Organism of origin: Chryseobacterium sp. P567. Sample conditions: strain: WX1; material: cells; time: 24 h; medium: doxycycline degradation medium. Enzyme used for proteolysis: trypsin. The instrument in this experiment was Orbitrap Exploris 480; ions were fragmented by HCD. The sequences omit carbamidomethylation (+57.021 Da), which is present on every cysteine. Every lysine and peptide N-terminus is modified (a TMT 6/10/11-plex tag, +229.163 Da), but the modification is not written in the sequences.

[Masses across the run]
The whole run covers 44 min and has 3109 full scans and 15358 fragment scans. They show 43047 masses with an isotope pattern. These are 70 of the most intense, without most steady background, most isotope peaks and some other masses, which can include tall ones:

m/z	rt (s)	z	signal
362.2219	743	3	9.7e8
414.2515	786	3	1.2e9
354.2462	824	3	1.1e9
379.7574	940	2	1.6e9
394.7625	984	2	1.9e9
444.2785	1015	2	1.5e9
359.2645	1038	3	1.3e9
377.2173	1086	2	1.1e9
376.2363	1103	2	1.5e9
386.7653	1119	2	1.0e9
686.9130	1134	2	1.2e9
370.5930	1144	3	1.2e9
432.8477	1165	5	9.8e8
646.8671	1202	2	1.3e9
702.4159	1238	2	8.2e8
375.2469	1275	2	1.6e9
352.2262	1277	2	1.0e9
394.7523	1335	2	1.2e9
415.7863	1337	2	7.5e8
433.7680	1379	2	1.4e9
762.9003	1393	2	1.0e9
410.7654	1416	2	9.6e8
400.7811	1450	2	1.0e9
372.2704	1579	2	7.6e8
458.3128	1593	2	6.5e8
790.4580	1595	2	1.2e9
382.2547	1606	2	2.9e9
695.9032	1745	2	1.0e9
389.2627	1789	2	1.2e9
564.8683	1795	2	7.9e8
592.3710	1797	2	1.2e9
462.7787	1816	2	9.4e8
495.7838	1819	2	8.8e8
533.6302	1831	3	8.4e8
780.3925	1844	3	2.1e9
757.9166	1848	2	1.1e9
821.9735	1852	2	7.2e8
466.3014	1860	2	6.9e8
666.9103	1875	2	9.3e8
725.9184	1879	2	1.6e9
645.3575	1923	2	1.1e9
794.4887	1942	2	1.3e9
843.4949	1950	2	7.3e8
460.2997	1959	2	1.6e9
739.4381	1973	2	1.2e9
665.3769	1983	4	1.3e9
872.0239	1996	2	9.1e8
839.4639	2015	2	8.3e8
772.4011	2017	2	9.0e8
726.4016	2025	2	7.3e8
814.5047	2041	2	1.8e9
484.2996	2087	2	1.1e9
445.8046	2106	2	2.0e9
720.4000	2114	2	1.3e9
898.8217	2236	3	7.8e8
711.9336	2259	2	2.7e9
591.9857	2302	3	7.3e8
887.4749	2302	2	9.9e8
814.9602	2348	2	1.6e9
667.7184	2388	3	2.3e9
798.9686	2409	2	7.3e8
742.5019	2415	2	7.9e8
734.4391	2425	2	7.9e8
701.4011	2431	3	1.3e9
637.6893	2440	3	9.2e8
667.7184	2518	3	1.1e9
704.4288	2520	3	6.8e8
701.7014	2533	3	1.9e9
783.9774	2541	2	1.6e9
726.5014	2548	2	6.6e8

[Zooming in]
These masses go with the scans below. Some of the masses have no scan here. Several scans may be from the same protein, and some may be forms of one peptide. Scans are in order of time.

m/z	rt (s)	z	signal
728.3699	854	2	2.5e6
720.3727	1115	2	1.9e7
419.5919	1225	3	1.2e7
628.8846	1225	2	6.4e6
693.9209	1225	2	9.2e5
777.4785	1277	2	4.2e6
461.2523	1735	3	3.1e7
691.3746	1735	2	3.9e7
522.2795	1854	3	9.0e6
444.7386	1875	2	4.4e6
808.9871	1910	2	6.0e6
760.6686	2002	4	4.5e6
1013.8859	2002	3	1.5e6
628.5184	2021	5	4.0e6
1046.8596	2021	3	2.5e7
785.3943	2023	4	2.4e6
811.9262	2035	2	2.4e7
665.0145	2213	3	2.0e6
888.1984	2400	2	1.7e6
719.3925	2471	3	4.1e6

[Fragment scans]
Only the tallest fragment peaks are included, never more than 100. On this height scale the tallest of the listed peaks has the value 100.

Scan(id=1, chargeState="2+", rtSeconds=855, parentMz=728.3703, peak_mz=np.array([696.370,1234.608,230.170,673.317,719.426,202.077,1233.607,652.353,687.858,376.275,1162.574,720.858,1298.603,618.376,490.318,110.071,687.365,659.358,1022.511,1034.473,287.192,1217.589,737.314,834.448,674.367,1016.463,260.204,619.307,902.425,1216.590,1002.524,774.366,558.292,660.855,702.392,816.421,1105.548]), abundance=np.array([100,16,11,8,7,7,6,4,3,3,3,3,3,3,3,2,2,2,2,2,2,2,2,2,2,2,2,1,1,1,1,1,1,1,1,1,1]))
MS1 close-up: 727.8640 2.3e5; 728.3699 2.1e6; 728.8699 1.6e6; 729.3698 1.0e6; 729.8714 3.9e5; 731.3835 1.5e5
Fragment annotation:
376.275,y(1) +K
490.318,y(2) +N
618.376,y(3) +Q
719.426,y(4) +T
834.448,y(5) +D
1022.511,y(7) +GM
287.192,b(1) +G
737.314,b(5)
702.392,y(4)-NH3
1105.548,y(8)-CH4SO
558.292,b(4)-CH4SO
673.317,b(5)-CH4SO
774.366,b(6)-CH4SO
902.425,b(7)-CH4SO
1016.463,b(8)-CH4SO
696.370,prec-CH4SO 2+
230.170,whole tag
Assignment: GM(ox)GMDTQNK (highly likely)
From: histidine kinase (EU348_17770, A0A411DRG4, Chryseobacterium indologenes)

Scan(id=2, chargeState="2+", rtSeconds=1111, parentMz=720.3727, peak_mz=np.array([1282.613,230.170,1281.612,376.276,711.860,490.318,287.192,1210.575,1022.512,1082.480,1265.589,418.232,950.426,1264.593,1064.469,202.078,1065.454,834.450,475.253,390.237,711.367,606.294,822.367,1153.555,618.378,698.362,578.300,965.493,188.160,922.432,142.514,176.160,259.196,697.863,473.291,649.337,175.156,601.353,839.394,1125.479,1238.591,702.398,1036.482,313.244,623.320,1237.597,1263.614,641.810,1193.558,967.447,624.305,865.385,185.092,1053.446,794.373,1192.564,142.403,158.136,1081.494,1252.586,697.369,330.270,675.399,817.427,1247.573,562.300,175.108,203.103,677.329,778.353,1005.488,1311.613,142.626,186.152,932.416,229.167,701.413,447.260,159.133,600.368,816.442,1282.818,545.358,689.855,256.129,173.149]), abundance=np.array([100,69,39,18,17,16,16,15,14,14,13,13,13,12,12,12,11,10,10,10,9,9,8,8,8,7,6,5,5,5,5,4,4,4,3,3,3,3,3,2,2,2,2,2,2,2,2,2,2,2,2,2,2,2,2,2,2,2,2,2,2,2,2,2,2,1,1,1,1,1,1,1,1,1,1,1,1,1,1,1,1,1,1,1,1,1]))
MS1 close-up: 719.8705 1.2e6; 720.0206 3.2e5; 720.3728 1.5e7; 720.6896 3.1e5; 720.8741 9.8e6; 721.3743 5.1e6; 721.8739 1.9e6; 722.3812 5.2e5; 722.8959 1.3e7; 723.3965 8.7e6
Compared with scan 1, this peptide measures about 16.00 Da lighter. Recurring here: that scan's b(1), y(1), y(2), y(3), y(5) and y(7).
Fragment annotation:
376.276,y(1) +K
490.318,y(2) +N
618.378,y(3) +Q
834.450,y(5) +DT
965.493,y(6) +M
1022.512,y(7) +G
1153.555,y(8) +M
287.192,b(1) +G
418.232,b(2) +M
475.253,b(3) +G
606.294,b(4) +M
822.367,b(6) +DT
950.426,b(7) +Q
1064.469,b(8) +N
473.291,y(2)-NH3
600.368,y(3)-H2O
601.353,y(3)-NH3
701.413,y(4)-H2O
702.398,y(4)-NH3
816.442,y(5)-H2O
817.427,y(5)-NH3
1005.488,y(7)-NH3
932.416,b(7)-H2O
259.196,a(1)
390.237,a(2)
447.260,a(3)
578.300,a(4)
794.373,a(6)
922.432,a(7)
1036.482,a(8)
711.367,prec-H2O 2+
711.860,prec-NH3 2+
230.170,whole tag
Assignment: GMGMDTQNK (almost certain)
From: histidine kinase (EU348_17770, A0A411DRG4, Chryseobacterium indologenes)

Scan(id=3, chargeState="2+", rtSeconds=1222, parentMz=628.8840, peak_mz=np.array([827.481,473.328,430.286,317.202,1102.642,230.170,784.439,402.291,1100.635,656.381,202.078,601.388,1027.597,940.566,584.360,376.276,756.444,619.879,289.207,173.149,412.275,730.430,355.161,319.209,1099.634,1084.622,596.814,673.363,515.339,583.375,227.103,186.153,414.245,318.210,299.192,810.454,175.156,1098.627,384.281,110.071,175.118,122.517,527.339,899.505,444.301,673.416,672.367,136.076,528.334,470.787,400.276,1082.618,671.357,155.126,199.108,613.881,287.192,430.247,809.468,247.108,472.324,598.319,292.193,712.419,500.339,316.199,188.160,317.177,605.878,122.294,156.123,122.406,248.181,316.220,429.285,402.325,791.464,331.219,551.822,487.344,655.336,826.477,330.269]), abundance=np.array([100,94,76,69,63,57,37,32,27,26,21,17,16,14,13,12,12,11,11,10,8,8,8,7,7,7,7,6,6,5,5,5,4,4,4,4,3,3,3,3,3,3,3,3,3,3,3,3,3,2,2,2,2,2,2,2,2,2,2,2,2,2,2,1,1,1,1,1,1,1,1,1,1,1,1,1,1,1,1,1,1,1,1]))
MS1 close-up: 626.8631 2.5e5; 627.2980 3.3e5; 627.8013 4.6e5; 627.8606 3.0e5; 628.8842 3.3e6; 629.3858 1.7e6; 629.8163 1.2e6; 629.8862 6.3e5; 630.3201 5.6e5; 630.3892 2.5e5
Fragment annotation:
376.276,y(1) +K
473.328,y(2) +P
601.388,y(3) +Q
730.430,y(4) +E
827.481,y(5) +P
414.245,y(5) 2+
940.566,y(6) +L
470.787,y(6) 2+
317.202,b(1) +S
430.286,b(2) +L
527.339,b(3) +P
656.381,b(4) +E
784.439,b(5) +Q
583.375,y(3)-H2O
584.360,y(3)-NH3
712.419,y(4)-H2O
809.468,y(5)-H2O
810.454,y(5)-NH3
412.275,b(2)-H2O
289.207,a(1)
402.291,a(2)
756.444,a(5)
619.879,prec-H2O 2+
199.108,internal-PE-CO
227.103,internal-PE
355.161,internal-PEQ
230.170,whole tag
Assignment: SLPEQPK (almost certain)
From: Dihydrolipoyl dehydrogenase (lpdA, A0A411DMB2, Chryseobacterium indologenes)

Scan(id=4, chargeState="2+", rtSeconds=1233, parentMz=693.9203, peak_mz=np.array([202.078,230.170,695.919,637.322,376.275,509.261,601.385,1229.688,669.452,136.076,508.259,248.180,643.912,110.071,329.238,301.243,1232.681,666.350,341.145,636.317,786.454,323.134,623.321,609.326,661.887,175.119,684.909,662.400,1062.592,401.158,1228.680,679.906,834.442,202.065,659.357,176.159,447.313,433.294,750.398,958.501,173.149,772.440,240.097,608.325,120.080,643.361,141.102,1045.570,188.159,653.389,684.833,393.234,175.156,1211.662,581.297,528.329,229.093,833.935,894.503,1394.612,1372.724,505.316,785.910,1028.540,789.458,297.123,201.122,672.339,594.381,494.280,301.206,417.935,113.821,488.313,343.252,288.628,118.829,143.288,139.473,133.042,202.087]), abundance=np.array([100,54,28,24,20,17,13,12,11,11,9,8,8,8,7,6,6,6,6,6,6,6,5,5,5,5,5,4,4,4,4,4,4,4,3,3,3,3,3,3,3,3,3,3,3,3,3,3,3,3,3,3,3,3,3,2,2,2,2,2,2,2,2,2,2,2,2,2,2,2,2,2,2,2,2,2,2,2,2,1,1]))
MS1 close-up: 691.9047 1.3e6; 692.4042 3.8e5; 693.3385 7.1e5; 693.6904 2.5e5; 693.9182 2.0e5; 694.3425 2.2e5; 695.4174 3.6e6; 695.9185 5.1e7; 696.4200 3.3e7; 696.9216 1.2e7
Fragment annotation: -
Assignment: unidentified

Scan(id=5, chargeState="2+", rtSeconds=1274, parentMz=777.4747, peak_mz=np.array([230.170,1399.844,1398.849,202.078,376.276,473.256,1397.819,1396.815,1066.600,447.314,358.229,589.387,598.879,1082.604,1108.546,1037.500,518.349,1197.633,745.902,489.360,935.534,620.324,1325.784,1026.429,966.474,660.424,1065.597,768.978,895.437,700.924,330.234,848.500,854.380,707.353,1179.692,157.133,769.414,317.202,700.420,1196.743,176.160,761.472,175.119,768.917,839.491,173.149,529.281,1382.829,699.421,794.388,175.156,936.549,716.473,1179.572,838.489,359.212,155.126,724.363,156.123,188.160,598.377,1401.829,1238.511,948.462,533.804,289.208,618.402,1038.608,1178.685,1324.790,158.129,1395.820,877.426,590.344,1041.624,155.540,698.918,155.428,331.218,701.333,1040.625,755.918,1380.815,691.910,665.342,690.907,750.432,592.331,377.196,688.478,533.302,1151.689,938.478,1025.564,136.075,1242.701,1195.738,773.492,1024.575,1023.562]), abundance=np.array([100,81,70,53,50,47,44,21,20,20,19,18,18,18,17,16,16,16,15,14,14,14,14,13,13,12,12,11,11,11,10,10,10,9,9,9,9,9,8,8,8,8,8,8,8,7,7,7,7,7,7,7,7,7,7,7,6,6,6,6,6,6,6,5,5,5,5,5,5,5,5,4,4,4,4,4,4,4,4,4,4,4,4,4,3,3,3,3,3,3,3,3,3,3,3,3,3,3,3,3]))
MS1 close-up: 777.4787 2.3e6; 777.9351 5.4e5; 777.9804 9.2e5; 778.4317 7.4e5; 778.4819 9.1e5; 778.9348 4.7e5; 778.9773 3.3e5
Fragment annotation:
376.276,y(1) +K
489.360,y(2) +I
618.402,y(3) +E
838.489,y(5) +GY
1195.738,y(6) +K
598.377,y(6) 2+
359.212,b(1) +E
716.473,b(2) +K
773.492,b(3) +G
936.549,b(4) +Y
1065.597,b(5) +E
533.302,b(5) 2+
1178.685,b(6) +I
331.218,a(1)
688.478,a(2)
136.075,Y immonium
230.170,whole tag
Assignment: EKGYEIK (more likely than not)
From: Dihydrolipoyl dehydrogenase (lpdA, A0A411DMB2, Chryseobacterium indologenes), if the peptide is right

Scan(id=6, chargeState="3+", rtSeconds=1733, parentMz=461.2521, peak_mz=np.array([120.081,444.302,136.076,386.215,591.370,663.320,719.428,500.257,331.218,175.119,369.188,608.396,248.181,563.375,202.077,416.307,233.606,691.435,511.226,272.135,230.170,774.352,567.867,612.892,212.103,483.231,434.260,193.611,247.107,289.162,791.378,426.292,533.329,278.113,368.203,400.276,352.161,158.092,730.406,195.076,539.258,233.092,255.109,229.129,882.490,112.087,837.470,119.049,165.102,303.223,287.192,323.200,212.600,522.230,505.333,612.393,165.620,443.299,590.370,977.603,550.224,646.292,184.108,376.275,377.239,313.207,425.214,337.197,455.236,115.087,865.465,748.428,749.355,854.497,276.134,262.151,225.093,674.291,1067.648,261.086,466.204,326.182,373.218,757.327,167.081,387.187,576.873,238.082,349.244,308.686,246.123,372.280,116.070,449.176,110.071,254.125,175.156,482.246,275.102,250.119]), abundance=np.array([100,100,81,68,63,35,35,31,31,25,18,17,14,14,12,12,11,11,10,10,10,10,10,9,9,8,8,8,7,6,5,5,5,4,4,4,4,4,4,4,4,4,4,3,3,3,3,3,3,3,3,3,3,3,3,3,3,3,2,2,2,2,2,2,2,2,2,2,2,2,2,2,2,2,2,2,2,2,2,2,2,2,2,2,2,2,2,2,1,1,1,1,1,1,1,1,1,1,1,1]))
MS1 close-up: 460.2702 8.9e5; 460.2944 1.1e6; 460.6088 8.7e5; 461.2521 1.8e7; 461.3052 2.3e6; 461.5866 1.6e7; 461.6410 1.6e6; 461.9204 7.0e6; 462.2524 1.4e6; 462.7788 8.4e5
Fragment annotation:
175.119,y(1) +R
289.162,y(2) +N
386.215,y(3) +P
193.611,y(3) 2+
500.257,y(4) +N
663.320,y(5) +Y
791.378,y(6) +Q
331.218,b(1) +T
444.302,b(2) +L
591.370,b(3) +F
719.428,b(4) +Q
882.490,b(5) +Y
158.092,y(1)-NH3
272.135,y(2)-NH3
368.203,y(3)-H2O
369.188,y(3)-NH3
482.246,y(4)-H2O
483.231,y(4)-NH3
646.292,y(5)-NH3
774.352,y(6)-NH3
426.292,b(2)-H2O
865.465,b(5)-NH3
303.223,a(1)
416.307,a(2)
563.375,a(3)
691.435,a(4)
854.497,a(5)
184.108,internal-NP-CO
212.103,internal-NP
250.119,internal-YN-CO
276.134,internal-FQ
278.113,internal-YN
112.087,R-NH3 immonium
120.081,F immonium
136.076,Y immonium
230.170,whole tag
Assignment: TLFQYNPNR (almost certain)
From: Glucose-6-phosphate isomerase (pgi, A0A411DP30, Chryseobacterium indologenes)

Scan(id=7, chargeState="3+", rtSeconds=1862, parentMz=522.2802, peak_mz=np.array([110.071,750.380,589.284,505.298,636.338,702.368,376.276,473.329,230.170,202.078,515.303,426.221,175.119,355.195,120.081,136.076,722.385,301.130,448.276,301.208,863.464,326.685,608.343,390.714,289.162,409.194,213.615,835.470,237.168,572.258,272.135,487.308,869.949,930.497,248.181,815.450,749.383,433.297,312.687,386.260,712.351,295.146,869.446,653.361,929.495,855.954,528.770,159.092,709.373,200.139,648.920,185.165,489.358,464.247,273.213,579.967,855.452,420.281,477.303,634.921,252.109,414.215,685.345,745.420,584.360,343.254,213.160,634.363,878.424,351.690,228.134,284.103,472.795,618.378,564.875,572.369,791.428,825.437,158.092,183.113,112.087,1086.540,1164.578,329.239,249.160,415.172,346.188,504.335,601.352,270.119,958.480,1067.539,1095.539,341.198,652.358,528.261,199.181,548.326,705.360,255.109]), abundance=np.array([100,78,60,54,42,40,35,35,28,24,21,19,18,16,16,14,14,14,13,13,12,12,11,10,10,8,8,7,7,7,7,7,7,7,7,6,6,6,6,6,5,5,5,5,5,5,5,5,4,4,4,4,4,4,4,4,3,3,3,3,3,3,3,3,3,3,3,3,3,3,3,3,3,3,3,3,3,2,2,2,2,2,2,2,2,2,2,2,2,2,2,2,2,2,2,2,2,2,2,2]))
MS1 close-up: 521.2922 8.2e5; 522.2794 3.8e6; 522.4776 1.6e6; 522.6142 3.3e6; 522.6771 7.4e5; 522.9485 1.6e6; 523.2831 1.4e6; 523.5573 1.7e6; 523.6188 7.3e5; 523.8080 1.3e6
Fragment annotation:
175.119,y(1) +R
289.162,y(2) +N
426.221,y(3) +H
213.615,y(3) 2+
589.284,y(4) +Y
295.146,y(4) 2+
702.368,y(5) +I
351.690,y(5) 2+
815.450,y(6) +I
929.495,y(7) +N
301.208,b(1) +A
448.276,b(2) +F
505.298,b(3) +G
636.338,b(4) +M
750.380,b(5) +N
863.464,b(6) +I
158.092,y(1)-NH3
272.135,y(2)-NH3
409.194,y(3)-NH3
572.258,y(4)-NH3
685.345,y(5)-NH3
273.213,a(1)
420.281,a(2)
477.303,a(3)
608.343,a(4)
722.385,a(5)
835.470,a(6)
200.139,internal-NI-CO
228.134,internal-NI
252.109,internal-HN
301.130,internal-YH
414.215,internal-IYH
415.172,internal-YHN
110.071,H immonium
112.087,R-NH3 immonium
120.081,F immonium
136.076,Y immonium
230.170,whole tag
Assignment: AFGMNIIYHNR (almost certain)
From: Glyoxylate/hydroxypyruvate reductase B (EU348_10285, A0A411DMG2, Chryseobacterium indologenes)

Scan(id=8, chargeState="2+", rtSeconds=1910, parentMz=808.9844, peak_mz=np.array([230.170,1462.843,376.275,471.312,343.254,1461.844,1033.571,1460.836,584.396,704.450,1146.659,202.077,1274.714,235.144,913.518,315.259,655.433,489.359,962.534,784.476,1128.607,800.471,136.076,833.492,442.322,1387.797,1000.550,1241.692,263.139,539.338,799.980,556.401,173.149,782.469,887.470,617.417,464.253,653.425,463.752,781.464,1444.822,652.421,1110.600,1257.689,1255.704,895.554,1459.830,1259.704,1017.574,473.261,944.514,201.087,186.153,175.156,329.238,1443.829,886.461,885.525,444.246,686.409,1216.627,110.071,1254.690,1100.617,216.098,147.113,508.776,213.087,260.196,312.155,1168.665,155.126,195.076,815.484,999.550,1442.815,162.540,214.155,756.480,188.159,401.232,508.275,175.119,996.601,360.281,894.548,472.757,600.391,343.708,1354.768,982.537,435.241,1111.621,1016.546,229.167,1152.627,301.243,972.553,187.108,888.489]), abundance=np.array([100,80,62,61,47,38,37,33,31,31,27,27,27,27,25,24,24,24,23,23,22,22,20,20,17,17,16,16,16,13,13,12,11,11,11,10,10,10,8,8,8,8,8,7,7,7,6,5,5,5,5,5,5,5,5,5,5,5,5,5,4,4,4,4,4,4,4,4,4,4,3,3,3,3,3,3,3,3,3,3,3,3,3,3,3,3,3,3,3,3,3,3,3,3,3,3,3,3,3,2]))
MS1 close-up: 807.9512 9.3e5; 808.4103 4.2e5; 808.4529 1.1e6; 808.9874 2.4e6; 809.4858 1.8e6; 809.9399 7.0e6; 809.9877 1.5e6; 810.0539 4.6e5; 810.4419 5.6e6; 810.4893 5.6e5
Fragment annotation:
376.275,y(1) +K
489.359,y(2) +L
617.417,y(3) +Q
704.450,y(4) +S
833.492,y(5) +E
962.534,y(6) +E
1033.571,y(7) +A
1146.659,y(8) +L
1274.714,y(9) +Q
343.254,b(1) +L
471.312,b(2) +Q
584.396,b(3) +L
655.433,b(4) +A
784.476,b(5) +E
913.518,b(6) +E
1000.550,b(7) +S
1128.607,b(8) +Q
1241.692,b(9) +L
600.391,y(3)-NH3
815.484,y(5)-H2O
473.261,y(6)-NH3 2+
1016.546,y(7)-NH3
508.776,y(7)-NH3 2+
1257.689,y(9)-NH3
982.537,b(7)-H2O
1110.600,b(8)-H2O
315.259,a(1)
556.401,a(3)
756.480,a(5)
885.525,a(6)
972.553,a(7)
1100.617,a(8)
799.980,prec-H2O 2+
800.471,prec-NH3 2+
201.087,internal-AE
216.098,internal-SQ
230.170,whole tag
Assignment: LQLAEESQLK (almost certain)
From: Glucose-6-phosphate isomerase (pgi, A0A411DP30, Chryseobacterium indologenes)

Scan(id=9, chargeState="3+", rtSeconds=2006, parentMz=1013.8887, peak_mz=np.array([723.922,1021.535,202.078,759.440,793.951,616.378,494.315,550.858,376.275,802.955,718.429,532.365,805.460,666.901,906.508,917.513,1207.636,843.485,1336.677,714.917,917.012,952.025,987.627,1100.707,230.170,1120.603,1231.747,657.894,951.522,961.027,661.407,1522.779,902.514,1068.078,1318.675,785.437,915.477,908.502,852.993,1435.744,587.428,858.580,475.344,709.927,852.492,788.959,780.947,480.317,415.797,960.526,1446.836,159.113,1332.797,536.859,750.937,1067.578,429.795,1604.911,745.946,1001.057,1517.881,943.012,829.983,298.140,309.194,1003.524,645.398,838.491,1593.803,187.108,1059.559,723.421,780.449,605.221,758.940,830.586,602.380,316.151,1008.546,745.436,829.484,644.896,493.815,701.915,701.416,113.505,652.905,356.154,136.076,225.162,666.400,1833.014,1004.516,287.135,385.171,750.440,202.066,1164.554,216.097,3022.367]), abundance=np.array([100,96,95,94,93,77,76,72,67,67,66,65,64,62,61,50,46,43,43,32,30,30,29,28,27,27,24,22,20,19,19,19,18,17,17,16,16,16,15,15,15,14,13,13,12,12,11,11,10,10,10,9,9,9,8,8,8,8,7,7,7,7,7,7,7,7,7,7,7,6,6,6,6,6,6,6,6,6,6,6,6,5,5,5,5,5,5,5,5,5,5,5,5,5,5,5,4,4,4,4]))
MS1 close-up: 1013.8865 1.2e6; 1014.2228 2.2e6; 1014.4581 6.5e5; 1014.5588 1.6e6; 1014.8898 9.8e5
Fragment annotation:
376.275,y(1) +K
475.344,y(2) +V
532.365,y(3) +G
661.407,y(4) +E
718.429,y(5) +G
805.460,y(6) +S
906.508,y(7) +T
1021.535,y(8) +D
1120.603,y(9) +V
1207.636,y(10) +S
1336.677,y(11) +E
1435.744,y(12) +V
1522.779,y(13) +S
1593.803,y(14) +A
587.428,b(1) +K
858.580,b(4) +TGI
429.795,b(4) 2+
987.627,b(5) +E
494.315,b(5) 2+
1100.707,b(6) +I
550.858,b(6) 2+
1231.747,b(7) +M
616.378,b(7) 2+
1332.797,b(8) +T
666.901,b(8) 2+
1446.836,b(9) +N
723.922,b(9) 2+
1517.881,b(10) +A
759.440,b(10) 2+
1604.911,b(11) +S
802.955,b(11) 2+
852.492,b(12) 2+ +V
1833.014,b(13) +E
917.012,b(13) 2+
960.526,b(14) 2+ +S
1067.578,b(16) 2+ +VD
1003.524,y(8)-H2O
1004.516,y(8)-NH3
1318.675,y(11)-H2O
657.894,b(8)-H2O 2+
714.917,b(9)-H2O 2+
750.440,b(10)-H2O 2+
793.951,b(11)-H2O 2+
843.485,b(12)-H2O 2+
908.502,b(13)-NH3 2+
951.522,b(14)-H2O 2+
1001.057,b(15)-H2O 2+
830.586,a(4)
159.113,internal-SV-CO
187.108,internal-SV
216.097,internal-TN
287.135,internal-TNA
298.140,internal-SVE-H2O
316.151,internal-SVE
230.170,whole tag
852.993,b(12) 2+ isotope
917.513,b(13) 2+ isotope
952.025,b(14)-H2O 2+ isotope
961.027,b(14) 2+ isotope
1068.078,b(16) 2+ isotope
Assignment: KTGIEIMTNASVESVDTSGEGVK (almost certain)
From: Dihydrolipoyl dehydrogenase (lpdA, A0A411DMB2, Chryseobacterium indologenes)

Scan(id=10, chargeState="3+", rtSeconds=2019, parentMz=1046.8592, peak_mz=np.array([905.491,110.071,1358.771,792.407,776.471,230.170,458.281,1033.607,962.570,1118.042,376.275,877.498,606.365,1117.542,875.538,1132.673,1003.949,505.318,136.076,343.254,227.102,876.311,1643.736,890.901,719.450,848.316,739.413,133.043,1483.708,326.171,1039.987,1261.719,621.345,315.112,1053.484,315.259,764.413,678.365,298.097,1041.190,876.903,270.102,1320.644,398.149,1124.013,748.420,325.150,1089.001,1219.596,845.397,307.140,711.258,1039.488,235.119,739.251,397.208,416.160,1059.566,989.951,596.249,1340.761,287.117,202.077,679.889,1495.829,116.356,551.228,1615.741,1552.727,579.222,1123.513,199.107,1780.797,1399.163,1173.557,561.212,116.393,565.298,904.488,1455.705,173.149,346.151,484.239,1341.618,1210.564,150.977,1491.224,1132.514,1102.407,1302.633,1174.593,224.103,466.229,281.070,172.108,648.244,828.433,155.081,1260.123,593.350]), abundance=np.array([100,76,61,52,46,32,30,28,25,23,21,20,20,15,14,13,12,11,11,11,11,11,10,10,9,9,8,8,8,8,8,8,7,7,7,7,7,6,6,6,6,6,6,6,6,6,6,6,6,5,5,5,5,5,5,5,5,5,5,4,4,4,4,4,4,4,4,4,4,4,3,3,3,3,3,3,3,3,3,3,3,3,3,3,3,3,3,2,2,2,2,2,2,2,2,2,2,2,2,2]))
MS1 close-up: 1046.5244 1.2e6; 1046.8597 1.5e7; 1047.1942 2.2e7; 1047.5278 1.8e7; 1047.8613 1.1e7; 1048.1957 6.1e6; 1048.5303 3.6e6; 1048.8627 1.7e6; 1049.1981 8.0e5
Fragment annotation:
376.275,y(1) +K
505.318,y(2) +E
606.365,y(3) +T
719.450,y(4) +L
776.471,y(5) +G
875.538,y(6) +V
962.570,y(7) +S
1033.607,y(8) +A
1132.673,y(9) +V
1261.719,y(10) +E
1358.771,y(11) +P
679.889,y(11) 2+
1495.829,y(12) +H
748.420,y(12) 2+
828.433,y(13) 2+ +C
1117.542,y(18) 2+
343.254,b(1) +I
458.281,b(2) +D
621.345,b(3) +Y
678.365,b(4) +G
792.407,b(5) +N
905.491,b(6) +I
1059.566,b(8) +PG
1219.596,b(9) +C
1320.644,b(10) +T
1483.708,b(11) +Y
1643.736,b(12) +C
1780.797,b(13) +H
890.901,b(13) 2+
1003.949,b(15) 2+ +PE
1053.484,b(16) 2+ +V
1089.001,b(17) 2+ +A
1132.514,b(18) 2+ +S
1210.564,b(20) 2+ +VG
1340.761,y(11)-H2O
739.413,y(12)-H2O 2+
1302.633,b(10)-H2O
1123.513,b(18)-H2O 2+
1124.013,b(18)-NH3 2+
315.259,a(1)
593.350,a(3)
764.413,a(5)
877.498,a(6)
1455.705,a(11)
1615.741,a(12)
1041.190,prec-NH3 3+
155.081,internal-PG
199.107,internal-PE-CO
227.102,internal-PE
235.119,internal-HP
270.102,internal-CH-CO
298.097,internal-CH
315.112,internal-PGC
326.171,internal-PEV
397.208,internal-PEVA
416.160,internal-PGCT
484.239,internal-PEVAS
579.222,internal-PGCTY
739.251,internal-PGCTYC
110.071,H immonium
133.043,C(cam) immonium
136.076,Y immonium
230.170,whole tag
1118.042,y(18) 2+ isotope
Assignment: IDYGNIPGCTYCHPEVASVGLTEK (almost certain)
From: Dihydrolipoyl dehydrogenase (lpdA, A0A411DMB2, Chryseobacterium indologenes)

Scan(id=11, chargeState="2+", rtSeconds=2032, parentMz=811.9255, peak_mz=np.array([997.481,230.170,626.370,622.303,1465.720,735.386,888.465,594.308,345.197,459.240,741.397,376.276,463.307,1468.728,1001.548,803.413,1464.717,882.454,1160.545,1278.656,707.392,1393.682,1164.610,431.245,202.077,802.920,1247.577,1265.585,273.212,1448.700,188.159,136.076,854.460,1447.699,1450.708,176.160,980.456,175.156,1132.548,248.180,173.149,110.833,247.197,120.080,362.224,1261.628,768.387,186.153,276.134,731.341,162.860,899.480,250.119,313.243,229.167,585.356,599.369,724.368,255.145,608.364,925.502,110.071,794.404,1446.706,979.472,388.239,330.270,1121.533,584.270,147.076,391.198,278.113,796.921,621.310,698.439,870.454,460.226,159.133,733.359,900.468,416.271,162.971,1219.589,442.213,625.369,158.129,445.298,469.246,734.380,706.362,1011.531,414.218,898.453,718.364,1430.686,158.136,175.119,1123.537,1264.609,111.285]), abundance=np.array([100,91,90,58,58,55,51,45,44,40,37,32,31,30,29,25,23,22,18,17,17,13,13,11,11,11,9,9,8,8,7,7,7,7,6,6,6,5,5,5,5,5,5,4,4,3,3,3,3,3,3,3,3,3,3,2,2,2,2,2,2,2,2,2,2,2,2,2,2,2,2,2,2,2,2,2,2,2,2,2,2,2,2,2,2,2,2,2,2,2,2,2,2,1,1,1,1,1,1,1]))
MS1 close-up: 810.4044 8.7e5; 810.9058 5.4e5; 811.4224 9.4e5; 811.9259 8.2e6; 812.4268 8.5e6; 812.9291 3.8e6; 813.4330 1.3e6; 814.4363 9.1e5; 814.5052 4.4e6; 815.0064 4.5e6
Fragment annotation:
376.276,y(1) +K
463.307,y(2) +S
626.370,y(3) +Y
741.397,y(4) +D
888.465,y(5) +F
1001.548,y(6) +L
1164.610,y(7) +Y
1278.656,y(8) +N
345.197,b(1) +D
459.240,b(2) +N
622.303,b(3) +Y
735.386,b(4) +L
882.454,b(5) +F
997.481,b(6) +D
1160.545,b(7) +Y
1247.577,b(8) +S
445.298,y(2)-H2O
608.364,y(3)-H2O
724.368,y(4)-NH3
870.454,y(5)-H2O
1261.628,y(8)-NH3
442.213,b(2)-NH3
718.364,b(4)-NH3
979.472,b(6)-H2O
980.456,b(6)-NH3
431.245,a(2)
594.308,a(3)
707.392,a(4)
854.460,a(5)
1132.548,a(7)
1219.589,a(8)
802.920,prec-H2O 2+
803.413,prec-NH3 2+
250.119,internal-NY-CO
278.113,internal-NY
391.198,internal-NYL
120.080,F immonium
136.076,Y immonium
230.170,whole tag
Assignment: DNYLFDYSK (almost certain)
From: Glucose-6-phosphate isomerase (pgi, A0A411DP30, Chryseobacterium indologenes)

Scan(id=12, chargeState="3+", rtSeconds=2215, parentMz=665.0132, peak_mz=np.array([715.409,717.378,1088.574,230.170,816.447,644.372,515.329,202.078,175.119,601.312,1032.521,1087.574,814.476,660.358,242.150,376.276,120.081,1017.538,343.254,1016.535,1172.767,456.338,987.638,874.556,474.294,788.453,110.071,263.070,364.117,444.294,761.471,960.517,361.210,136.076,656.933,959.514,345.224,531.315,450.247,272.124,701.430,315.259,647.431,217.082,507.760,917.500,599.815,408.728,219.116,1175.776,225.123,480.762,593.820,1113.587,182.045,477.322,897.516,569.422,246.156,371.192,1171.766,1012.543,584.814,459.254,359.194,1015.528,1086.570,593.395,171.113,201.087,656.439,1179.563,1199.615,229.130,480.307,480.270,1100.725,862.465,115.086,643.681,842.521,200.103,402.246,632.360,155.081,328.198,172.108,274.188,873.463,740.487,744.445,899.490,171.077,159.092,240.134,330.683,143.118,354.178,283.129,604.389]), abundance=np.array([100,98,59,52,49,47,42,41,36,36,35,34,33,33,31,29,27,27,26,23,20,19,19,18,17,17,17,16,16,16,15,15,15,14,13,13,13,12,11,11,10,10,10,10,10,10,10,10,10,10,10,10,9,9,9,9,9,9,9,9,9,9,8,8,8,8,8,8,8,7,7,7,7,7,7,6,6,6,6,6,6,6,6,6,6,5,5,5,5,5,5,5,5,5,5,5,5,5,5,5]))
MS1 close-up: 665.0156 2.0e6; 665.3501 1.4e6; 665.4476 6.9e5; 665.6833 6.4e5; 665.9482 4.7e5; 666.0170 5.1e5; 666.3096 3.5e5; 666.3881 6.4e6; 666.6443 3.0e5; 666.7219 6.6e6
Fragment annotation:
175.119,y(1) +R
246.156,y(2) +A
345.224,y(3) +V
444.294,y(4) +V
515.329,y(5) +A
644.372,y(6) +E
715.409,y(7) +A
814.476,y(8) +V
361.210,b(1) +M
474.294,b(2) +I
531.315,b(3) +G
660.358,b(4) +E
717.378,b(5) +G
816.447,b(6) +V
917.500,b(7) +T
1032.521,b(8) +D
1179.563,b(9) +M(ox)
229.130,y(2)-NH3
328.198,y(3)-NH3
897.516,y(9)-CH4SO
1012.543,y(10)-CH4SO
1113.587,y(11)-CH4SO
899.490,b(7)-H2O
632.360,a(4)
788.453,a(6)
643.681,prec-CH4SO 3+
272.124,internal-AEA
364.117,internal-TDM(ox)
371.192,internal-VAEA
230.170,whole tag
Assignment: MIGEGVTDM(ox)VAEAVVAR (almost certain)
From: Dihydrolipoyl dehydrogenase (lpdA, A0A411DMB2, Chryseobacterium indologenes)

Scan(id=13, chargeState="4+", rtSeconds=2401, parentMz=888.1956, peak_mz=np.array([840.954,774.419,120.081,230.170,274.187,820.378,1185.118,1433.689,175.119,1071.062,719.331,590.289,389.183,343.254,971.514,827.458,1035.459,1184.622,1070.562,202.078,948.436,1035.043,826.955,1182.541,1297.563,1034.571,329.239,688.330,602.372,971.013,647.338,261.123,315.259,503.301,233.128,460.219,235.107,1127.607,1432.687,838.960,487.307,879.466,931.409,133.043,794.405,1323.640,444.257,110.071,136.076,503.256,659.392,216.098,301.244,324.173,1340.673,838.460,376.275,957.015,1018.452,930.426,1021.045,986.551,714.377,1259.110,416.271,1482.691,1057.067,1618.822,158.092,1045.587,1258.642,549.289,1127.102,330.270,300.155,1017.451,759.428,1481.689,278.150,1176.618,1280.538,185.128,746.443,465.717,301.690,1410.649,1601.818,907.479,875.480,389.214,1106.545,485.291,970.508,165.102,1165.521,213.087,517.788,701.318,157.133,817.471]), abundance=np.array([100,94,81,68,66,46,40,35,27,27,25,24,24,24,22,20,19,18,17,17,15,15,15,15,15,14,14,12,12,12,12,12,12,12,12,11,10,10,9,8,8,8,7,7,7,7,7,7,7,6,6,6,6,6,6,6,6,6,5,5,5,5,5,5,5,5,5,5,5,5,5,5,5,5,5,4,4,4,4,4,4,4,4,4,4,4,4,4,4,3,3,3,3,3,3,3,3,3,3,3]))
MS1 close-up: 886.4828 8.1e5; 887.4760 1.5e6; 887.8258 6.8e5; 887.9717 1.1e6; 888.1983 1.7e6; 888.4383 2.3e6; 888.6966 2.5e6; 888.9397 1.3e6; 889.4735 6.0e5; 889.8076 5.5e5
Fragment annotation: -
Assignment: no peptide assigned

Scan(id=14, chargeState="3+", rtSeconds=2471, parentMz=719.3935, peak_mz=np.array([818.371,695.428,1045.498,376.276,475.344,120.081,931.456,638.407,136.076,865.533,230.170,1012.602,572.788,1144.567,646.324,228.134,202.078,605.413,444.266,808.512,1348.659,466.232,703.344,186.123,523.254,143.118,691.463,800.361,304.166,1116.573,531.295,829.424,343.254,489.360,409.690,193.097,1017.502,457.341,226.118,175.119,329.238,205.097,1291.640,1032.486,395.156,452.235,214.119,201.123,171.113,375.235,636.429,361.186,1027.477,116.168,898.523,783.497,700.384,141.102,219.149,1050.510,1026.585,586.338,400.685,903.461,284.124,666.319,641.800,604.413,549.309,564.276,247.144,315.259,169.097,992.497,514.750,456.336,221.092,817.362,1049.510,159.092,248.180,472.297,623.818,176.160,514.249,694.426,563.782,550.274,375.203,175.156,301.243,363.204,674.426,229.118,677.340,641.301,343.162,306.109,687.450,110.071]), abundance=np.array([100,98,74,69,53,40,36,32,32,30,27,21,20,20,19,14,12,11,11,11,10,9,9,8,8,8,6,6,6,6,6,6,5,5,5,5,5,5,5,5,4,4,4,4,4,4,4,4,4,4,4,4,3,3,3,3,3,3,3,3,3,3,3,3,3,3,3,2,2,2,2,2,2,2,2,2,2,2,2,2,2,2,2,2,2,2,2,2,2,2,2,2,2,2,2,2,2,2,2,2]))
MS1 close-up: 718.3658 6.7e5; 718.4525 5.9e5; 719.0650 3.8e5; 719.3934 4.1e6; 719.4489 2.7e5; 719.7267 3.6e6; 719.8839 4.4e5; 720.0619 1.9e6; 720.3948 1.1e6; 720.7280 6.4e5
Fragment annotation:
376.276,y(1) +K
475.344,y(2) +V
638.407,y(3) +Y
695.428,y(4) +G
808.512,y(5) +I
865.533,y(6) +G
1012.602,y(7) +F
329.238,b(1) +V
444.266,b(2) +D
531.295,b(3) +S
646.324,b(4) +N(deam)
703.344,b(5) +G
818.371,b(6) +D
931.456,b(7) +I
1045.498,b(8) +N
1144.567,b(9) +V
1291.640,b(10) +F
1348.659,b(11) +G
800.361,b(6)-H2O
301.243,a(1)
903.461,a(7)
1017.502,a(8)
1116.573,a(9)
143.118,internal-GI-CO
171.113,internal-GI
186.123,internal-NV-CO
193.097,internal-GY-CO
201.123,internal-DI-CO
205.097,internal-FG
214.119,internal-NV
219.149,internal-VF-CO
221.092,internal-GY
228.134,internal-IN
229.118,internal-DI
247.144,internal-VF
304.166,internal-VFG
343.162,internal-DIN
361.186,internal-NVF
375.203,internal-FGIG
120.081,F immonium
136.076,Y immonium
230.170,whole tag
Assignment: VDSN(deam)GDINVFGIGYVK (almost certain)
From: Gliding motility protein (EU348_12760, A0A411DNX1, Chryseobacterium indologenes)

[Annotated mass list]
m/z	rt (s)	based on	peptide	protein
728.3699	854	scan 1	GM(ox)GMDTQNK	histidine kinase (A0A411DRG4)
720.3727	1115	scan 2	GMGMDTQNK	histidine kinase (A0A411DRG4)
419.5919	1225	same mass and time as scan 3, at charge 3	SLPEQPK	lpdA
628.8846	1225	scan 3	SLPEQPK	lpdA
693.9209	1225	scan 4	no label	-
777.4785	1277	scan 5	EKGYEIK (uncertain)	lpdA, if the peptide is right
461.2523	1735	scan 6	TLFQYNPNR	pgi
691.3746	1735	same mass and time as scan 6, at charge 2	TLFQYNPNR	pgi
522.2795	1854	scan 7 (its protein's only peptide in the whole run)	AFGMNIIYHNR	Glyoxylate/hydroxypyruvate reductase B (A0A411DMG2) (rests on one peptide)
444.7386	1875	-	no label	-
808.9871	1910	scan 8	LQLAEESQLK	pgi
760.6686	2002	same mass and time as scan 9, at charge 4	KTGIEIMTNASVESVDTSGEGVK	lpdA
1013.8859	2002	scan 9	KTGIEIMTNASVESVDTSGEGVK	lpdA
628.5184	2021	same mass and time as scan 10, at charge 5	IDYGNIPGCTYCHPEVASVGLTEK	lpdA
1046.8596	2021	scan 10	IDYGNIPGCTYCHPEVASVGLTEK	lpdA
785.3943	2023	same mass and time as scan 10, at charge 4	IDYGNIPGCTYCHPEVASVGLTEK	lpdA
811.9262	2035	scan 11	DNYLFDYSK	pgi
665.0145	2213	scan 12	MIGEGVTDM(ox)VAEAVVAR	lpdA
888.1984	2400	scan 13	no label	-
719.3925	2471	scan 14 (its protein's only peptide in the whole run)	VDSN(deam)GDINVFGIGYVK	Gliding motility protein (A0A411DNX1) (rests on one peptide)

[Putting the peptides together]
- Scans 3, 9, 10 and 12: 4 peptides of Dihydrolipoyl dehydrogenase (lpdA, A0A411DMB2, Chryseobacterium indologenes). These scans cover residues 166-172, 224-246, 338-361 and 409-425 of its 462 residues. Scan 5 may belong here too.
- Scans 6, 8 and 11: 3 peptides of Glucose-6-phosphate isomerase (pgi, A0A411DP30, Chryseobacterium indologenes). These scans cover residues 29-37, 46-54 and 66-75 of its 546 residues.